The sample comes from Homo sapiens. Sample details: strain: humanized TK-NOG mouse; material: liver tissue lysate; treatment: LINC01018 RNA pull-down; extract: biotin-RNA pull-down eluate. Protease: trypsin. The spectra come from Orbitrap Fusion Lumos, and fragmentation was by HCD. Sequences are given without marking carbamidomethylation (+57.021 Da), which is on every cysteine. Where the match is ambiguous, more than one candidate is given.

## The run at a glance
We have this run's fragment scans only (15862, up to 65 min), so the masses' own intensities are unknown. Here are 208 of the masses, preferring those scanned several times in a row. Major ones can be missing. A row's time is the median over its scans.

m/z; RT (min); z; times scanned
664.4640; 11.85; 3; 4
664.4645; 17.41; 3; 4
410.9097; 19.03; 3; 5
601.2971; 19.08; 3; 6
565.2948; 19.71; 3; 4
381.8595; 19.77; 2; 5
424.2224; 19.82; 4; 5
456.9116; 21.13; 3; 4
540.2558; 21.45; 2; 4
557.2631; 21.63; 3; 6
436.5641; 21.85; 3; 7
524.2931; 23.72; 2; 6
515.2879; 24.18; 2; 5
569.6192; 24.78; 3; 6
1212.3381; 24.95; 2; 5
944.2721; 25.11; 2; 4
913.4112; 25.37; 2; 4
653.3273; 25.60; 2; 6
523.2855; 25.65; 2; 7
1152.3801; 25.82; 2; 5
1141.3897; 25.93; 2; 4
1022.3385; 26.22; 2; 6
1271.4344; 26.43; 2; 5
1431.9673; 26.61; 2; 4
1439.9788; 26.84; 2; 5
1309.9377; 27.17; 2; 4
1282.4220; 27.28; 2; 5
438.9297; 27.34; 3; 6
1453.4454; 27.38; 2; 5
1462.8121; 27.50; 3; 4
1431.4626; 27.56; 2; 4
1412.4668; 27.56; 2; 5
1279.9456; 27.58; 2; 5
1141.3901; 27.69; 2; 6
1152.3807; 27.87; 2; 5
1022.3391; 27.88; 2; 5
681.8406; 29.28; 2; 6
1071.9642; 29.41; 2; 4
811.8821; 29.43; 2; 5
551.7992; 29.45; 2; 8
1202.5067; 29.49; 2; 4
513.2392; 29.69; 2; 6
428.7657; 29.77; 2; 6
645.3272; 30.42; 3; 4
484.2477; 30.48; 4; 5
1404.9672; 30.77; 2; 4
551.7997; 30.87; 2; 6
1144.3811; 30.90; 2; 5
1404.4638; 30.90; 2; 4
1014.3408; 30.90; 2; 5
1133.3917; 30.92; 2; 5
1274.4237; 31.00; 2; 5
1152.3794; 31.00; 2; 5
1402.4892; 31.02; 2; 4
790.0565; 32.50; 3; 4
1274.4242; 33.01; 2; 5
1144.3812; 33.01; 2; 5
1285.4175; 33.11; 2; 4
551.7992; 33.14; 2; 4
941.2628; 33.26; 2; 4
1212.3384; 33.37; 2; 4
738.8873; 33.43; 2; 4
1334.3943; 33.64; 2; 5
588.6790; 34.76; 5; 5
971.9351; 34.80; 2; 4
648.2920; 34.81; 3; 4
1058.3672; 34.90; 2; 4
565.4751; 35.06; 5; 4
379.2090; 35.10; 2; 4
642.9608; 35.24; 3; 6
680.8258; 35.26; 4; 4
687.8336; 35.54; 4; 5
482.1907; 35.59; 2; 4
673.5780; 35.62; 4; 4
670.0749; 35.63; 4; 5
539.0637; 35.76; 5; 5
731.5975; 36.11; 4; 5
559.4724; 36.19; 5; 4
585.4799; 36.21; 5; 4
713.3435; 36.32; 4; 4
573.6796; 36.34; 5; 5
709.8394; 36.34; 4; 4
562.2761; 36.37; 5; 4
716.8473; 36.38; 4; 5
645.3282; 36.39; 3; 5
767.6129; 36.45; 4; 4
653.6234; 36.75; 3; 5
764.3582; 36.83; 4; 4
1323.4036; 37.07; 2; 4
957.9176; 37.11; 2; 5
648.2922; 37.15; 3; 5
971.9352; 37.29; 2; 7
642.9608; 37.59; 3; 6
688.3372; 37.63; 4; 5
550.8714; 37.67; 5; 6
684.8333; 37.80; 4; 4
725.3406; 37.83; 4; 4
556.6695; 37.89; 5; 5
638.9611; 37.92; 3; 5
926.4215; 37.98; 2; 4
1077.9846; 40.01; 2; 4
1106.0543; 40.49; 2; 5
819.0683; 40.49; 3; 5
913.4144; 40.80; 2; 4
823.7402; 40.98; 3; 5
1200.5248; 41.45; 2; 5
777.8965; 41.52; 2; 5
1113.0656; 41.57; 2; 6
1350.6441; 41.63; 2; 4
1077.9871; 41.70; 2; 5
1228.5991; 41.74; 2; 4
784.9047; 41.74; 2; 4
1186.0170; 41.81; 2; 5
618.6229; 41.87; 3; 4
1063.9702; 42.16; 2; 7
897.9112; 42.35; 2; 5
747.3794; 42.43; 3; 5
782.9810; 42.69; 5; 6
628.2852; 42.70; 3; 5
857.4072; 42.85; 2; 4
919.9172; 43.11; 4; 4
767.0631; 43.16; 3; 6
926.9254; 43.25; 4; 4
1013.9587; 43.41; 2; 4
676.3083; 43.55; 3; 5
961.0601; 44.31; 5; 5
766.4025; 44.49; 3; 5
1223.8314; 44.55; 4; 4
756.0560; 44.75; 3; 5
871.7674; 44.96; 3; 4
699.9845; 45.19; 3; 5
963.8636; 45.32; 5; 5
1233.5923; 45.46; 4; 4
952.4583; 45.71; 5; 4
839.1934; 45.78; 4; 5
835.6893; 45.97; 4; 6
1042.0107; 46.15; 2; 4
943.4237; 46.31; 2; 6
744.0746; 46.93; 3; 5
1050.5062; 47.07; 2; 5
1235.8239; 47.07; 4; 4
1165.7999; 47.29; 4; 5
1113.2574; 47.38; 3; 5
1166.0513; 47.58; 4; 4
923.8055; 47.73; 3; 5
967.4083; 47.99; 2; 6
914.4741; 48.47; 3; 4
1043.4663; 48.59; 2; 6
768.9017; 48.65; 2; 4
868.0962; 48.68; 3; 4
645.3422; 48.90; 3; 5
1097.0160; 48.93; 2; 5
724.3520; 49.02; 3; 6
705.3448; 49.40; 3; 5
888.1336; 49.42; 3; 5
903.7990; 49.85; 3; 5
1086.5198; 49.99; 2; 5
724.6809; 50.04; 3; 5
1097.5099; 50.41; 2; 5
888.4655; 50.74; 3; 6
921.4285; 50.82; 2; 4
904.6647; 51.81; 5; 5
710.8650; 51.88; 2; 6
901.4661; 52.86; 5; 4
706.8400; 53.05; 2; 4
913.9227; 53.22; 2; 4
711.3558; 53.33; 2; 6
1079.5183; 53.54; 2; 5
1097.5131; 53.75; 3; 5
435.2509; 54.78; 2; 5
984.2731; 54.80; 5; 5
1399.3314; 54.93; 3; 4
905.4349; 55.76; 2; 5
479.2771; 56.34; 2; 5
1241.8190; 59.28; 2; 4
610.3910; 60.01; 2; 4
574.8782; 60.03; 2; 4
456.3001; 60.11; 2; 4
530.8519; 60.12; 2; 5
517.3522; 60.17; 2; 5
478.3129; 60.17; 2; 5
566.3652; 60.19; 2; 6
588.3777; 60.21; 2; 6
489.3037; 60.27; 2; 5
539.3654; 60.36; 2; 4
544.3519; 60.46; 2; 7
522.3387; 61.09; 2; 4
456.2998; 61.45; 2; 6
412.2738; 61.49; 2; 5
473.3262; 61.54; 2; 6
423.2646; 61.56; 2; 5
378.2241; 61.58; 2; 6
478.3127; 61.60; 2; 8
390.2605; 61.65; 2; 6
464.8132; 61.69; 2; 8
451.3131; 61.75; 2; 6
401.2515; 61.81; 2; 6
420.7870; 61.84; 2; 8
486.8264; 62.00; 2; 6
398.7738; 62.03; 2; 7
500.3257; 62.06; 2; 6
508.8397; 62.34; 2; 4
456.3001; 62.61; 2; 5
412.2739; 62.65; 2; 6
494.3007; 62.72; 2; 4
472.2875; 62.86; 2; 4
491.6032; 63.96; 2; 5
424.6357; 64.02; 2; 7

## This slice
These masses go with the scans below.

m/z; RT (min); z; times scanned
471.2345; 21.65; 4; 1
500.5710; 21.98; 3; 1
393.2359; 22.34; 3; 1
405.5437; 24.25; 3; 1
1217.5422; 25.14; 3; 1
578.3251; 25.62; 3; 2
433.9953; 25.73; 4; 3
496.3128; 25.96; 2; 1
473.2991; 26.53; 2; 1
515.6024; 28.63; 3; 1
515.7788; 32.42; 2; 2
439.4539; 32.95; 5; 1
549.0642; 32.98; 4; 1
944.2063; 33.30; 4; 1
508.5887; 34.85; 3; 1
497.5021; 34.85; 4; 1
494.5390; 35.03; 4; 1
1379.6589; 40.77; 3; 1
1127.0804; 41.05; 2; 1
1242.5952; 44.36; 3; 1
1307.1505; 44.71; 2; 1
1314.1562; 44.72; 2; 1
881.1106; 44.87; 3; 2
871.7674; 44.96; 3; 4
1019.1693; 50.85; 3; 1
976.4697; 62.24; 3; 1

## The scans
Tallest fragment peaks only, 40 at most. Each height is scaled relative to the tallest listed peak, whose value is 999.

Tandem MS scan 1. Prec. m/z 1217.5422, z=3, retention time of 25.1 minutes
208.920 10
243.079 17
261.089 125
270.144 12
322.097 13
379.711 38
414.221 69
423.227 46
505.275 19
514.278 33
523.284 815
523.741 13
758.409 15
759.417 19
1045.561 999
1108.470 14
First choice: DHDSPENGADSFESSDSLLQSWNSQSSLLDVQR
ID confidence: low
Runners-up: n/a
Fragment matches:
| m/z | ion |
|---|---|
| 514.278 | y9-18^2+ |
| 523.284 | y9^2+ |
| 1045.561 | y9 |

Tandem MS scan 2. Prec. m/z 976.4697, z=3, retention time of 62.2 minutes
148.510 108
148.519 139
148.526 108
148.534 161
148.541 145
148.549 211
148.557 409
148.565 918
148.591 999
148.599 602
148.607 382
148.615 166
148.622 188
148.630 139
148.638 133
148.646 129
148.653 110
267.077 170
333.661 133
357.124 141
First choice: no reliable match

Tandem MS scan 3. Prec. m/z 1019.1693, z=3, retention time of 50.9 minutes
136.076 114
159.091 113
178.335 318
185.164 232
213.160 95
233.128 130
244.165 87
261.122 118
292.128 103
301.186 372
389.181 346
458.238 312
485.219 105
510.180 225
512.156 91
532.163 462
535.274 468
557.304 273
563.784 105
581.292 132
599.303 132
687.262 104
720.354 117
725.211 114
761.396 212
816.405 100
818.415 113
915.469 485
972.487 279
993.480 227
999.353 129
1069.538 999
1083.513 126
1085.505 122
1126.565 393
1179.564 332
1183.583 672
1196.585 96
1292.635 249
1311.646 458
First choice: ELEQVCNPIISGLYQGAGGPGPGGFGAQGPK
ID confidence: high
Runners-up: n/a
Fragment matches:
| m/z | ion |
|---|---|
| 136.076 | Y immonium |
| 244.165 | y2 |
| 292.128 | int(YQ) |
| 301.186 | y3 |
| 458.238 | y10^2+ |
| 485.219 | int(CNPI) |
| 535.274 | y12^2+ |
| 557.304 | y6 |
| 563.784 | y13^2+ |
| 581.292 | b5-18 |
| 599.303 | b5 |
| 720.354 | y17^2+ |
| 761.396 | y8 |
| 818.415 | y9 |
| 915.469 | y10 |
| 972.487 | y11 |
| 1069.538 | y12 |
| 1083.513 | b9 |
| 1126.565 | y13 |
| 1179.564 | b10-17 |
| 1183.583 | y14 |
| 1311.646 | y16 |

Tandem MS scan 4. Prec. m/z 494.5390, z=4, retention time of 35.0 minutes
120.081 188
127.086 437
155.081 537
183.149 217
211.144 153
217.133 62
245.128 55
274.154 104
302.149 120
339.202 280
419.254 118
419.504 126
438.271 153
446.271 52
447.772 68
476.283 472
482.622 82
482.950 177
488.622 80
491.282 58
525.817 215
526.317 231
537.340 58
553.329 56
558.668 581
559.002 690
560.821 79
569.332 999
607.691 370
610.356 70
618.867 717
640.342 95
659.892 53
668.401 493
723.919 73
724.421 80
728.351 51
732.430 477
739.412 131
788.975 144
First choice: GPFPLQVVSVGGPAR[+14.0157]GR[+14.0157]PR
ID confidence: medium
Runners-up: GPFPLQVVSVGGPAR[+14.0157]GRPR[+14.0157] (very low); GPFPLQVVSVGGPARGR[+14.0157]PR[+14.0157] (very low)
These differ only in where the modification sits.
Fragment matches under the best match:
| m/z | ion |
|---|---|
| 120.081 | F immonium |
| 127.086 | a2 |
| 155.081 | b2 |
| 183.149 | int(PL-28) |
| 211.144 | int(PL) |
| 217.133 | int(PF-28) |
| 245.128 | int(PF) |
| 274.154 | a3 |
| 302.149 | b3 |
| 339.202 | int(PLQ) |
| 419.254 | y16^4+ |
| 419.504 | y16^4+ 13C |
| 438.271 | int(PLQV) |
| 447.772 | y8^2+ |
| 476.283 | y9^2+ |
| 488.622 | y14^3+ |
| 525.817 | y10^2+ |
| 526.317 | y15^3+ |
| 537.340 | int(PLQVV) |
| 558.668 | y16^3+ |
| 559.002 | y16^3+ 13C |
| 560.821 | y11-17^2+ |
| 569.332 | y11^2+ |
| 607.691 | y17^3+ |
| 610.356 | y12-17^2+ |
| 618.867 | y12^2+ |
| 640.342 | b6 |
| 659.892 | y13-17^2+ |
| 668.401 | y13^2+ |
| 723.919 | y14-17^2+ |
| 724.421 | y14-17^2+ 13C |
| 732.430 | y14^2+ |
| 739.412 | b7 |
| 788.975 | y15^2+ |

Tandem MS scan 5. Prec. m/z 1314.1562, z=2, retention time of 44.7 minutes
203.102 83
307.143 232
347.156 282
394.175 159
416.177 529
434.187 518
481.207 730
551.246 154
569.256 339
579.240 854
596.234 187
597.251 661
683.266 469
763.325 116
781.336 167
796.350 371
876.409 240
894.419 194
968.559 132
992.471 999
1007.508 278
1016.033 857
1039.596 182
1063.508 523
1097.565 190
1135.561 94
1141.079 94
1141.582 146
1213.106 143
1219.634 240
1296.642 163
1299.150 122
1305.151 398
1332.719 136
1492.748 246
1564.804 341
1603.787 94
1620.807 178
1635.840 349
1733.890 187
First choice: no confident match

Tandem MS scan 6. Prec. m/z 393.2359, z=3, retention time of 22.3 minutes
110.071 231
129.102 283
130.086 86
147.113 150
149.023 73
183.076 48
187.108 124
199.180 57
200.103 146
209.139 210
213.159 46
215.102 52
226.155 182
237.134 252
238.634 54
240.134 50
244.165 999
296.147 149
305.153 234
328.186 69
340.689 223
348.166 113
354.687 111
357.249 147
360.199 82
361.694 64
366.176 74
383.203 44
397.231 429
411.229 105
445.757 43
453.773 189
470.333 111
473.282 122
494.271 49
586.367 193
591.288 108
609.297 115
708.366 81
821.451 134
First choice: HVEKDVLIPK
ID confidence: high
Runners-up: n/a
Fragment matches:
| m/z | ion |
|---|---|
| 110.071 | H immonium |
| 129.102 | y1-18 |
| 130.086 | y1-17 |
| 147.113 | y1 |
| 187.108 | int(DV-28) |
| 209.139 | a2 |
| 213.159 | int(VL) |
| 215.102 | int(DV) |
| 226.155 | y2-18 |
| 237.134 | b2 |
| 238.634 | b4-18^2+ |
| 244.165 | y2 |
| 296.147 | b5-18^2+ |
| 305.153 | b5^2+ |
| 328.186 | int(DVL) |
| 348.166 | b3-18 |
| 354.687 | b6^2+ |
| 357.249 | y3 |
| 366.176 | b3 |
| 411.229 | b7^2+ |
| 470.333 | y4 |
| 494.271 | b4 |
| 591.288 | b5-18 |
| 609.297 | b5 |
| 708.366 | b6 |
| 821.451 | b7 |

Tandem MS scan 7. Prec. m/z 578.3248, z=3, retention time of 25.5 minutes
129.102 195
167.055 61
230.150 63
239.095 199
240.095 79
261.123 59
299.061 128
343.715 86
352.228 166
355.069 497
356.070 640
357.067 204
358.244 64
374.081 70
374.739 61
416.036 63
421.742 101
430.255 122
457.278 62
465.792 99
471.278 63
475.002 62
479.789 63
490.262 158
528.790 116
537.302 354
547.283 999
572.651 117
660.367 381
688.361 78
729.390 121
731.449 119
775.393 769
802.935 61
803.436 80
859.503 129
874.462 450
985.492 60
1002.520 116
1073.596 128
First choice: KTKPYIQVDIGGGQTK
ID confidence: high
Runners-up: n/a
Fragment matches:
| m/z | ion |
|---|---|
| 129.102 | y1-18 |
| 230.150 | b2 |
| 261.123 | int(PY) |
| 358.244 | b3 |
| 421.742 | b7-17^2+ |
| 430.255 | b7^2+ |
| 471.278 | b8-17^2+ |
| 479.789 | b8^2+ |
| 490.262 | y5 |
| 528.790 | b9-17^2+ |
| 537.302 | b9^2+ |
| 547.283 | y6 |
| 572.651 | precursor-17^3+ |
| 660.367 | y7 |
| 688.361 | y13^2+ |
| 731.449 | b6 |
| 775.393 | y8 |
| 802.935 | y15^2+ |
| 803.436 | y15^2+ 13C |
| 859.503 | b7 |
| 874.462 | y9 |
| 985.492 | y10-17 |
| 1002.520 | y10 |
| 1073.596 | b9 |

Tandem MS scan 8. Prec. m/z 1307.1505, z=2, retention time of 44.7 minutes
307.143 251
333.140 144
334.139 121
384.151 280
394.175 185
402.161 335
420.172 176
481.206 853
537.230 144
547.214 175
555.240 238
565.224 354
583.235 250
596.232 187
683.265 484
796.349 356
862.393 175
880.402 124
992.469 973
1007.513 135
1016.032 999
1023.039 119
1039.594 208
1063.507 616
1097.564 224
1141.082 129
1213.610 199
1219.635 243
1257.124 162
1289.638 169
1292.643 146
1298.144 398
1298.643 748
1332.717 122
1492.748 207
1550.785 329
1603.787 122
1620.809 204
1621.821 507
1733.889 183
First choice: SSGTSYPDVLKCLKAPILSDSSCK
ID confidence: fairly high
Runners-up: n/a
Fragment matches:
| m/z | ion |
|---|---|
| 307.143 | y2 |
| 333.140 | b4 |
| 394.175 | y3 |
| 402.161 | b5-18 |
| 420.172 | b5 |
| 481.206 | y4 |
| 555.240 | a6 |
| 565.224 | b6-18 |
| 583.235 | b6 |
| 596.232 | y5 |
| 683.265 | y6 |
| 796.349 | y7 |
| 1007.513 | y18-17^2+ |
| 1016.032 | y18^2+ |
| 1097.564 | y19^2+ |
| 1141.082 | y20^2+ |
| 1298.144 | precursor-18^2+ |
| 1298.643 | precursor-17^2+ |

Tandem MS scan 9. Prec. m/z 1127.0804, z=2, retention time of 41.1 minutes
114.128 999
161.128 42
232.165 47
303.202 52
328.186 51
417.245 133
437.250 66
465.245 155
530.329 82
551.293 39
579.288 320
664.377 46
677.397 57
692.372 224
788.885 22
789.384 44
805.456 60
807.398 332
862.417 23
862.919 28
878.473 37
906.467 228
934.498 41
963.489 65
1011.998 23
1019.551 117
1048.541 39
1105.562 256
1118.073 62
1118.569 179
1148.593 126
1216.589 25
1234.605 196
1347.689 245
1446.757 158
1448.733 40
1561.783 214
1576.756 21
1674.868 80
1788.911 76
First choice: unknown

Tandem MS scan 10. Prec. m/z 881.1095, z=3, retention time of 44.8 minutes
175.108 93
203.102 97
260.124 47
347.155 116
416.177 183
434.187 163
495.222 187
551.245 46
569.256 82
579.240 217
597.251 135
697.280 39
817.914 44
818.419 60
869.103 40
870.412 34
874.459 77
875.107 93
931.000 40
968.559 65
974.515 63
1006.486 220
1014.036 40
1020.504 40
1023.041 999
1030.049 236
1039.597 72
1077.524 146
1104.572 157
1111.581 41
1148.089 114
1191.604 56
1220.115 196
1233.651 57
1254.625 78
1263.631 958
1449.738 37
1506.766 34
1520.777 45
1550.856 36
First choice: no confident match

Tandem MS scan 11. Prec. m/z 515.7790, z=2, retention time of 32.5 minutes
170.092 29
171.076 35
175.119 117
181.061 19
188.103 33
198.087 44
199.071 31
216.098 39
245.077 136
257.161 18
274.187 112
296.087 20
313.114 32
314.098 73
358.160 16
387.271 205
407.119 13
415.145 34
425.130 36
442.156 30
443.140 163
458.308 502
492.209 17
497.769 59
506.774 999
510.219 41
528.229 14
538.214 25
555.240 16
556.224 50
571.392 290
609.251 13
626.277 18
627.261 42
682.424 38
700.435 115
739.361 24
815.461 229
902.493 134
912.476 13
First choice: QSDELALVR
ID confidence: high
Runners-up: n/a
Fragment matches:
| m/z | ion |
|---|---|
| 175.119 | y1 |
| 188.103 | a2 |
| 198.087 | b2-18 |
| 199.071 | b2-17 |
| 216.098 | b2 |
| 245.077 | int(DE) |
| 257.161 | y2-17 |
| 274.187 | y2 |
| 313.114 | b3-18 |
| 314.098 | b3-17 |
| 358.160 | int(DEL) |
| 387.271 | y3 |
| 442.156 | b4-18 |
| 443.140 | b4-17 |
| 458.308 | y4 |
| 506.774 | precursor-18^2+ |
| 555.240 | b5-18 |
| 556.224 | b5-17 |
| 571.392 | y5 |
| 626.277 | b6-18 |
| 627.261 | b6-17 |
| 682.424 | y6-18 |
| 700.435 | y6 |
| 739.361 | b7-18 |
| 815.461 | y7 |
| 902.493 | y8 |

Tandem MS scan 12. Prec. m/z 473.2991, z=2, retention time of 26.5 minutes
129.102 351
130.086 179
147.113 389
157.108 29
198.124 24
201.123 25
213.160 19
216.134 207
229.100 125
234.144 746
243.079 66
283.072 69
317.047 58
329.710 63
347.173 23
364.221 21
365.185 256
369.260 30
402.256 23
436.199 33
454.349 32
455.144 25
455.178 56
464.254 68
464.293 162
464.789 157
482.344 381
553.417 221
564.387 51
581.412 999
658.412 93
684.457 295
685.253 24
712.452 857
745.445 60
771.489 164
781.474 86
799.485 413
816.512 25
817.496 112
First choice: RVLLVMSK
ID confidence: high
Runners-up: n/a
Fragment matches:
| m/z | ion |
|---|---|
| 129.102 | y1-18 |
| 130.086 | y1-17 |
| 147.113 | y1 |
| 213.160 | int(VL) |
| 216.134 | y2-18 |
| 234.144 | y2 |
| 347.173 | y3-18 |
| 365.185 | y3 |
| 369.260 | b3 |
| 454.349 | a4 |
| 464.254 | y4 |
| 464.293 | precursor-18^2+ |
| 464.789 | precursor-17^2+ |
| 482.344 | b4 |
| 553.417 | a5 |
| 564.387 | b5-17 |
| 581.412 | b5 |
| 684.457 | a6 |
| 712.452 | b6 |
| 771.489 | a7 |
| 781.474 | b7-18 |
| 799.485 | b7 |

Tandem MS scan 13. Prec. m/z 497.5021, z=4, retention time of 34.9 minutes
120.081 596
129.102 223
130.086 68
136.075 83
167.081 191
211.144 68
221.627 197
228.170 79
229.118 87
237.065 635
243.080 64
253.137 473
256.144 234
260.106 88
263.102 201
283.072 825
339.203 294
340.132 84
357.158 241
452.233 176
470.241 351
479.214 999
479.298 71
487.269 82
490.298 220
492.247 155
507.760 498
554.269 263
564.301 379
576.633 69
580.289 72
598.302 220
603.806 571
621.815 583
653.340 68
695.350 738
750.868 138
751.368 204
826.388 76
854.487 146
First choice: QMPLQFDLCNHIASGKK
ID confidence: high
Runners-up: n/a
Fragment matches:
| m/z | ion |
|---|---|
| 120.081 | F immonium |
| 129.102 | y1-18 |
| 130.086 | y1-17 |
| 211.144 | int(PL) |
| 229.118 | int(DL) |
| 243.080 | b2-17 |
| 260.106 | b2 |
| 263.102 | int(FD) |
| 339.203 | int(PLQ) |
| 340.132 | b3-17 |
| 357.158 | b3 |
| 452.233 | b4-18 |
| 470.241 | b4 |
| 490.298 | y5 |
| 507.760 | y9^2+ |
| 564.301 | y10^2+ |
| 576.633 | y15^3+ |
| 580.289 | b5-18 |
| 598.302 | b5 |
| 621.815 | y11^2+ |
| 695.350 | y12^2+ |
| 750.868 | y13-17^2+ |
| 751.368 | y13-17^2+ 13C |
| 854.487 | y8 |

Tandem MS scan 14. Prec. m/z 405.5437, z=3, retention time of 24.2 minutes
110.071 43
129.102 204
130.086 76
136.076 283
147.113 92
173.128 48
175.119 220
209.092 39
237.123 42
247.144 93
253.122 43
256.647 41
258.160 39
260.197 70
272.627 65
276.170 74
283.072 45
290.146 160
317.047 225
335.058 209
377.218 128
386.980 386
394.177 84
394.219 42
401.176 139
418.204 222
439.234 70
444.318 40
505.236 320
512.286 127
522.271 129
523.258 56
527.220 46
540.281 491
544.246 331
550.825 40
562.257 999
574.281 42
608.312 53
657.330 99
First choice: KFTYLGSQDR
ID confidence: high
Runners-up: n/a
Fragment matches:
| m/z | ion |
|---|---|
| 136.076 | Y immonium |
| 175.119 | y1 |
| 253.122 | y4^2+ |
| 258.160 | b2-18 |
| 272.627 | y5-18^2+ |
| 276.170 | b2 |
| 290.146 | y2 |
| 377.218 | b3 |
| 401.176 | y3-17 |
| 418.204 | y3 |
| 505.236 | y4 |
| 512.286 | a4 |
| 522.271 | b4-18 |
| 523.258 | b4-17 |
| 540.281 | b4 |
| 544.246 | y5-18 |
| 562.257 | y5 |
| 657.330 | y6-18 |

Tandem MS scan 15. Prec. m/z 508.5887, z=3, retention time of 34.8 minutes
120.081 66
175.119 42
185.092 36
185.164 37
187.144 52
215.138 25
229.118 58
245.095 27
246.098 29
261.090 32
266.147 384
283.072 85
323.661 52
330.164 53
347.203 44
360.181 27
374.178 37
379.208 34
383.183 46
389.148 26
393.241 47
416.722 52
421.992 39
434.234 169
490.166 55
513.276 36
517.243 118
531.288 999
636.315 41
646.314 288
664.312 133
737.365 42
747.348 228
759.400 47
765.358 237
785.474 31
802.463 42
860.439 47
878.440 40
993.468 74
First choice: KDCIFTIDPSTAR
ID confidence: high
Runners-up: n/a
Fragment matches:
| m/z | ion |
|---|---|
| 120.081 | F immonium |
| 175.119 | y1 |
| 185.092 | int(PS) |
| 187.144 | int(TI-28) |
| 215.138 | int(TI) |
| 229.118 | int(ID) |
| 266.147 | y5^2+ |
| 323.661 | y6^2+ |
| 330.164 | int(TID) |
| 347.203 | y3 |
| 374.178 | b6-18^2+ |
| 383.183 | b6^2+ |
| 389.148 | int(DCI) |
| 434.234 | y4 |
| 513.276 | y5-18 |
| 517.243 | b4 |
| 531.288 | y5 |
| 636.315 | a5 |
| 646.314 | y6 |
| 664.312 | b5 |
| 737.365 | a6 |
| 747.348 | b6-18 |
| 759.400 | y7 |
| 765.358 | b6 |
| 860.439 | y8 |
| 878.440 | b7 |
| 993.468 | b8 |

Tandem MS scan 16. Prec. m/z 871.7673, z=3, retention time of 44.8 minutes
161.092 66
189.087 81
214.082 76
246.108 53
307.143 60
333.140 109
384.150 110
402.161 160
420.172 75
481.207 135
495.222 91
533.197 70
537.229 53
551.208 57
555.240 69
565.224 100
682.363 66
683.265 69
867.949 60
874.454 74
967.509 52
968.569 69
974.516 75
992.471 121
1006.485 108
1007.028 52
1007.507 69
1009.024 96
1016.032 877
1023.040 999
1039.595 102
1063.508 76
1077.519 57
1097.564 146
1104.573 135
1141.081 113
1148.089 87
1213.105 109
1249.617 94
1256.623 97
Same neutral mass as scan 8, in a different charge state and at about the same time. Recurring here: scan 8's b4, b5, y2, y4, y6, y18^2+, y19^2+ and y20^2+.
First choice: SSGTSYPDVLKCLKAPILSDSSCK
ID confidence: fairly high
Runners-up: n/a
Fragment matches:
| m/z | ion |
|---|---|
| 161.092 | int(TS-28) |
| 189.087 | int(TS) |
| 214.082 | b3-18 |
| 246.108 | int(SGT) |
| 307.143 | y2 |
| 333.140 | b4 |
| 402.161 | b5-18 |
| 420.172 | b5 |
| 481.207 | y4 |
| 565.224 | b6-18 |
| 683.265 | y6 |
| 967.509 | y17^2+ |
| 1006.485 | y9 |
| 1007.028 | y18-18^2+ |
| 1016.032 | y18^2+ |
| 1077.519 | y10 |
| 1097.564 | y19^2+ |
| 1141.081 | y20^2+ |

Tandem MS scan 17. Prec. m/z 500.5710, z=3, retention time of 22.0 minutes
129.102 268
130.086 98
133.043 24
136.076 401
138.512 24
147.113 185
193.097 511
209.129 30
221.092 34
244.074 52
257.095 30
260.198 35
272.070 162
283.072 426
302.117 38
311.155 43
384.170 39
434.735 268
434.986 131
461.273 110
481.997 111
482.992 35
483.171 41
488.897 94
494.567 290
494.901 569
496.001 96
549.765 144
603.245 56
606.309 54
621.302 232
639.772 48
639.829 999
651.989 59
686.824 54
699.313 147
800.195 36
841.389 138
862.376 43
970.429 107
First choice: QCLKEGYCNSLK
ID confidence: high
Runners-up: n/a
Fragment matches:
| m/z | ion |
|---|---|
| 129.102 | y1-18 |
| 130.086 | y1-17 |
| 133.043 | C(cam) immonium |
| 136.076 | Y immonium |
| 147.113 | y1 |
| 193.097 | int(GY-28) |
| 221.092 | int(GY) |
| 260.198 | y2 |
| 272.070 | b2-17 |
| 311.155 | y5^2+ |
| 384.170 | b3-18 |
| 461.273 | y4 |
| 494.567 | precursor-18^3+ |
| 494.901 | precursor-17^3+ |
| 549.765 | y9^2+ |
| 606.309 | y10^2+ |
| 621.302 | y5 |
| 699.313 | b6-17 |
| 841.389 | y7 |
| 862.376 | b7-17 |
| 970.429 | y8 |

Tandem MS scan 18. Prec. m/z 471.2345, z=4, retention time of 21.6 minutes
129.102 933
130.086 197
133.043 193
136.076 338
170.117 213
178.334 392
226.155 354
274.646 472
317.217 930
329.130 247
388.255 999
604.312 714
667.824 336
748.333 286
First choice: PKYYEDKPQGGACAGLK
ID confidence: fairly high
Runners-up: n/a
Fragment matches:
| m/z | ion |
|---|---|
| 129.102 | y1-18 |
| 130.086 | y1-17 |
| 133.043 | C(cam) immonium |
| 136.076 | Y immonium |
| 226.155 | b2 |
| 274.646 | y5^2+ |
| 317.217 | y3 |
| 388.255 | y4 |
| 667.824 | b12^2+ |

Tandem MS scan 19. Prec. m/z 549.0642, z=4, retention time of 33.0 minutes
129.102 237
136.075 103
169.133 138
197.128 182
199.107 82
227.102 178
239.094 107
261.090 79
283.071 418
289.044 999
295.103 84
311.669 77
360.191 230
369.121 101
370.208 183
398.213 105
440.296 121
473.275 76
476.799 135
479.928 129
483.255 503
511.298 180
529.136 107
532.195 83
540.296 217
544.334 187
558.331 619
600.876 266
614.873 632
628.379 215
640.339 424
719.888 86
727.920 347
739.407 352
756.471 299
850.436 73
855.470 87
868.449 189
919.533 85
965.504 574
First choice: LRGISTKPVYIPEVELNHK
ID confidence: high
Runners-up: n/a
Fragment matches:
| m/z | ion |
|---|---|
| 129.102 | y1-18 |
| 136.075 | Y immonium |
| 169.133 | int(PV-28) |
| 197.128 | int(PV) |
| 199.107 | int(PE-28) |
| 227.102 | int(PE) |
| 311.669 | y5-18^2+ |
| 360.191 | int(PVY) |
| 370.208 | y6^2+ |
| 398.213 | y3 |
| 440.296 | b4 |
| 473.275 | int(PVYI) |
| 476.799 | b9^2+ |
| 479.928 | y12^3+ |
| 483.255 | y8^2+ |
| 511.298 | y4 |
| 558.331 | b10^2+ |
| 614.873 | b11^2+ |
| 628.379 | b6 |
| 640.339 | y5 |
| 727.920 | b13^2+ |
| 739.407 | y6 |
| 756.471 | b7 |
| 850.436 | y7-18 |
| 868.449 | y7 |
| 965.504 | y8 |

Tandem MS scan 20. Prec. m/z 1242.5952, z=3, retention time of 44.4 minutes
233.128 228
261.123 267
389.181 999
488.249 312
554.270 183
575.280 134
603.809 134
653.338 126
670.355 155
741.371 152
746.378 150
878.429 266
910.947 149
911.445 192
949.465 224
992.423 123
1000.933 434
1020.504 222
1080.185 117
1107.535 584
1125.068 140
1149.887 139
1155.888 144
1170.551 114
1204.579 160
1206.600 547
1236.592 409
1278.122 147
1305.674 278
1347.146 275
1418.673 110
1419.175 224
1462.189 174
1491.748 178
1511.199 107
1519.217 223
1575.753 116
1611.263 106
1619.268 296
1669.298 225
First choice: no confident match

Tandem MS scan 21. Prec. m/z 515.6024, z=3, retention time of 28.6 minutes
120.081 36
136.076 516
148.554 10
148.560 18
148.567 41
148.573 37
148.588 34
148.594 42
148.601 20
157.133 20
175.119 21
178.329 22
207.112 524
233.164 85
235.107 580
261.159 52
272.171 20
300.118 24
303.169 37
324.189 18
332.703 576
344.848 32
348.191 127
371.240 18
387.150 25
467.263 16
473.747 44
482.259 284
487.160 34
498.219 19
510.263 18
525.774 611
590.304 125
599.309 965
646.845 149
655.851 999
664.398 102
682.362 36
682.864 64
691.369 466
First choice: YALFSPSDHRVPR
ID confidence: high
Runners-up: n/a
Fragment matches:
| m/z | ion |
|---|---|
| 120.081 | F immonium |
| 136.076 | Y immonium |
| 175.119 | y1 |
| 207.112 | a2 |
| 233.164 | int(LF-28) |
| 235.107 | b2 |
| 261.159 | int(LF) |
| 272.171 | y2 |
| 300.118 | int(PSD) |
| 324.189 | y5-17^2+ |
| 332.703 | y5^2+ |
| 348.191 | b3 |
| 371.240 | y3 |
| 387.150 | int(SPSD) |
| 473.747 | y8-17^2+ |
| 482.259 | y8^2+ |
| 525.774 | y9^2+ |
| 590.304 | y10-18^2+ |
| 599.309 | y10^2+ |
| 646.845 | y11-18^2+ |
| 655.851 | y11^2+ |
| 664.398 | y5 |
| 682.362 | y12-18^2+ |
| 691.369 | y12^2+ |

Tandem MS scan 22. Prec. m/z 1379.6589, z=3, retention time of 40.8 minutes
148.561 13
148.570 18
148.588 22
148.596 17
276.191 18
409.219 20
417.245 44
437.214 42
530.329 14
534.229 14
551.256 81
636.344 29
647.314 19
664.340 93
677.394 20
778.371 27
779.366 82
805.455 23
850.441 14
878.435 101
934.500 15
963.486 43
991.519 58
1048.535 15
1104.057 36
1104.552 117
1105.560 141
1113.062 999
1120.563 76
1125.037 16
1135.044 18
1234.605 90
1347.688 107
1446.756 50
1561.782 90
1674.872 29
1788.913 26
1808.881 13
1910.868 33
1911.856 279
First choice: LGEHNIDVLEGNEQFINAAKIITHPNFNGNTLDNDIM[+15.9949]
ID confidence: low
Runners-up: n/a
Fragment matches:
| m/z | ion |
|---|---|
| 409.219 | a4 |
| 437.214 | b4 |
| 534.229 | b5-17 |
| 551.256 | b5 |
| 636.344 | a6 |
| 647.314 | b6-17 |
| 664.340 | b6 |
| 779.366 | b7 |
| 850.441 | a8 |
| 878.435 | b8 |
| 991.519 | b9 |
| 1120.563 | b10 |
| 1808.881 | b16 |

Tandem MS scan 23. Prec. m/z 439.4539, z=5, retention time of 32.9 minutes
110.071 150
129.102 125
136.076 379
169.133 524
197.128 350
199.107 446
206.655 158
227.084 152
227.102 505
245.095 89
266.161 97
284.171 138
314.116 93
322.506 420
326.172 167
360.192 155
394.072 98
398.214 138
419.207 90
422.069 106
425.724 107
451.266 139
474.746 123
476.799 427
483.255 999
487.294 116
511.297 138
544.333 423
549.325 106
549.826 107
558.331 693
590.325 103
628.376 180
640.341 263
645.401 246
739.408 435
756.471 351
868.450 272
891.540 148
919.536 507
Same neutral mass as scan 19, in a different charge state and at about the same time. Shared peaks include scan 19's b9^2+, b10^2+, y3, y4, y5, y6, y7 and y8^2+.
First choice: LRGISTKPVYIPEVELNHK
ID confidence: high
Runners-up: n/a
Fragment matches:
| m/z | ion |
|---|---|
| 110.071 | H immonium |
| 129.102 | y1-18 |
| 136.076 | Y immonium |
| 169.133 | int(PV-28) |
| 197.128 | int(PV) |
| 199.107 | int(PE-28) |
| 227.102 | int(PE) |
| 266.161 | y2-18 |
| 284.171 | y2 |
| 322.506 | y8^3+ |
| 326.172 | int(PEV) |
| 360.192 | int(PVY) |
| 398.214 | y3 |
| 425.724 | y7-18^2+ |
| 474.746 | y8-17^2+ |
| 476.799 | b9^2+ |
| 483.255 | y8^2+ |
| 511.297 | y4 |
| 549.325 | b10-18^2+ |
| 549.826 | b10-18^2+ 13C |
| 558.331 | b10^2+ |
| 628.376 | b6 |
| 640.341 | y5 |
| 739.408 | y6 |
| 756.471 | b7 |
| 868.450 | y7 |

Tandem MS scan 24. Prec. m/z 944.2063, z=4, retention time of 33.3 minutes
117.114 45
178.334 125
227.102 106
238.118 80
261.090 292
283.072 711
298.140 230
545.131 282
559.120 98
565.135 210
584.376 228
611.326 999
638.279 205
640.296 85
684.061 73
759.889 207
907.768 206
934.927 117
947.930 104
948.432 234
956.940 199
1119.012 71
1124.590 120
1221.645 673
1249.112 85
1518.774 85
First choice: QQLSEM[+15.9949]KSHVEDGDIAGAPASSPEAPPAEQDPVQLK isolated at M+1
ID confidence: low
Runners-up: n/a
Fragment matches:
| m/z | ion |
|---|---|
| 227.102 | int(PE) |
| 298.140 | int(PEA) |
| 584.376 | y5 |
| 611.326 | y11^2+ |
| 638.279 | int(PPAEQD) |
| 759.889 | y14^2+ |
| 947.930 | b18-18^2+ |
| 948.432 | b8 |
| 956.940 | b18^2+ |
| 1119.012 | b22-18^2+ |
| 1124.590 | y10 |
| 1221.645 | y11 |
| 1518.774 | y14 |

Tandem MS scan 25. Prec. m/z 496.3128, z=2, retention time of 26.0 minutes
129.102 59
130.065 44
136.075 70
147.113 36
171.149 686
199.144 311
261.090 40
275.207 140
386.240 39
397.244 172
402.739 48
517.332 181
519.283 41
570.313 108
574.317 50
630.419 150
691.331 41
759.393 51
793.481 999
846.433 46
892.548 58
First choice: VVYILEKK
ID confidence: high
Runners-up: n/a
Fragment matches:
| m/z | ion |
|---|---|
| 129.102 | y1-18 |
| 136.075 | Y immonium |
| 147.113 | y1 |
| 171.149 | a2 |
| 199.144 | b2 |
| 275.207 | y2 |
| 386.240 | y3-18 |
| 397.244 | y6^2+ |
| 517.332 | y4 |
| 519.283 | int(YILE) |
| 630.419 | y5 |
| 793.481 | y6 |
| 892.548 | y7 |

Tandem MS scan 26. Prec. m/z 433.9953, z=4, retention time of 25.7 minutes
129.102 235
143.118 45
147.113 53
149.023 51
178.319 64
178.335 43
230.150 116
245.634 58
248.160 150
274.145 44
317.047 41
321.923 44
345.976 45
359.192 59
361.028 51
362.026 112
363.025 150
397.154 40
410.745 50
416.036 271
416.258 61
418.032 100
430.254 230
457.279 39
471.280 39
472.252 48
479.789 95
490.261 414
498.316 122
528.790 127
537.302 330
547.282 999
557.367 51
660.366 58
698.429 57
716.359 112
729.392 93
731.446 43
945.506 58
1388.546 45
Same neutral mass as scan 7, in a different charge state and at about the same time. Shared peaks include that scan's b2, b6, b7^2+, b8^2+, b9^2+, y5, y6 and y7.
First choice: KTKPYIQVDIGGGQTK
ID confidence: high
Runners-up: n/a
Fragment matches:
| m/z | ion |
|---|---|
| 129.102 | y1-18 |
| 147.113 | y1 |
| 230.150 | b2 |
| 245.634 | y5^2+ |
| 248.160 | y2 |
| 274.145 | y6^2+ |
| 359.192 | y3-17 |
| 430.254 | b7^2+ |
| 471.280 | b8-17^2+ |
| 472.252 | y5-18 |
| 479.789 | b8^2+ |
| 490.261 | y5 |
| 528.790 | b9-17^2+ |
| 537.302 | b9^2+ |
| 547.282 | y6 |
| 660.366 | y7 |
| 716.359 | int(PYIQVD) |
| 731.446 | b6 |

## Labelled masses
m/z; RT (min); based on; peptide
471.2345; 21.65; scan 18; PKYYEDKPQGGACAGLK
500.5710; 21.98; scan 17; QCLKEGYCNSLK
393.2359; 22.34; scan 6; HVEKDVLIPK
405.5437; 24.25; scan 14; KFTYLGSQDR
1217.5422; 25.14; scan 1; DHDSPENGADSFESSDSLLQSWNSQSSLLDVQR (uncertain)
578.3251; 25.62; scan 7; KTKPYIQVDIGGGQTK
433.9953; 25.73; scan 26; KTKPYIQVDIGGGQTK
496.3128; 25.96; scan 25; VVYILEKK
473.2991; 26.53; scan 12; RVLLVMSK
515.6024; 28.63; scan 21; YALFSPSDHRVPR
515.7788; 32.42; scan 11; QSDELALVR
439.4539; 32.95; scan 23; LRGISTKPVYIPEVELNHK
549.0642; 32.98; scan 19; LRGISTKPVYIPEVELNHK
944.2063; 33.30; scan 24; QQLSEM[+15.9949]KSHVEDGDIAGAPASSPEAPPAEQDPVQLK isolated at M+1 (uncertain)
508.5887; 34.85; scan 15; KDCIFTIDPSTAR
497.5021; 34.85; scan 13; QMPLQFDLCNHIASGKK
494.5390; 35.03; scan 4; GPFPLQVVSVGGPAR[+14.0157]GR[+14.0157]PR (site uncertain)
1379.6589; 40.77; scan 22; LGEHNIDVLEGNEQFINAAKIITHPNFNGNTLDNDIM[+15.9949] (uncertain)
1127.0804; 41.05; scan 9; no label
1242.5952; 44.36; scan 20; no label
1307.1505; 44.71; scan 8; SSGTSYPDVLKCLKAPILSDSSCK
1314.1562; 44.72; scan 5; no label
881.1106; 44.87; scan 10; no label
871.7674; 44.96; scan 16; SSGTSYPDVLKCLKAPILSDSSCK
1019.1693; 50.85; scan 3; ELEQVCNPIISGLYQGAGGPGPGGFGAQGPK
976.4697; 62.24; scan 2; no label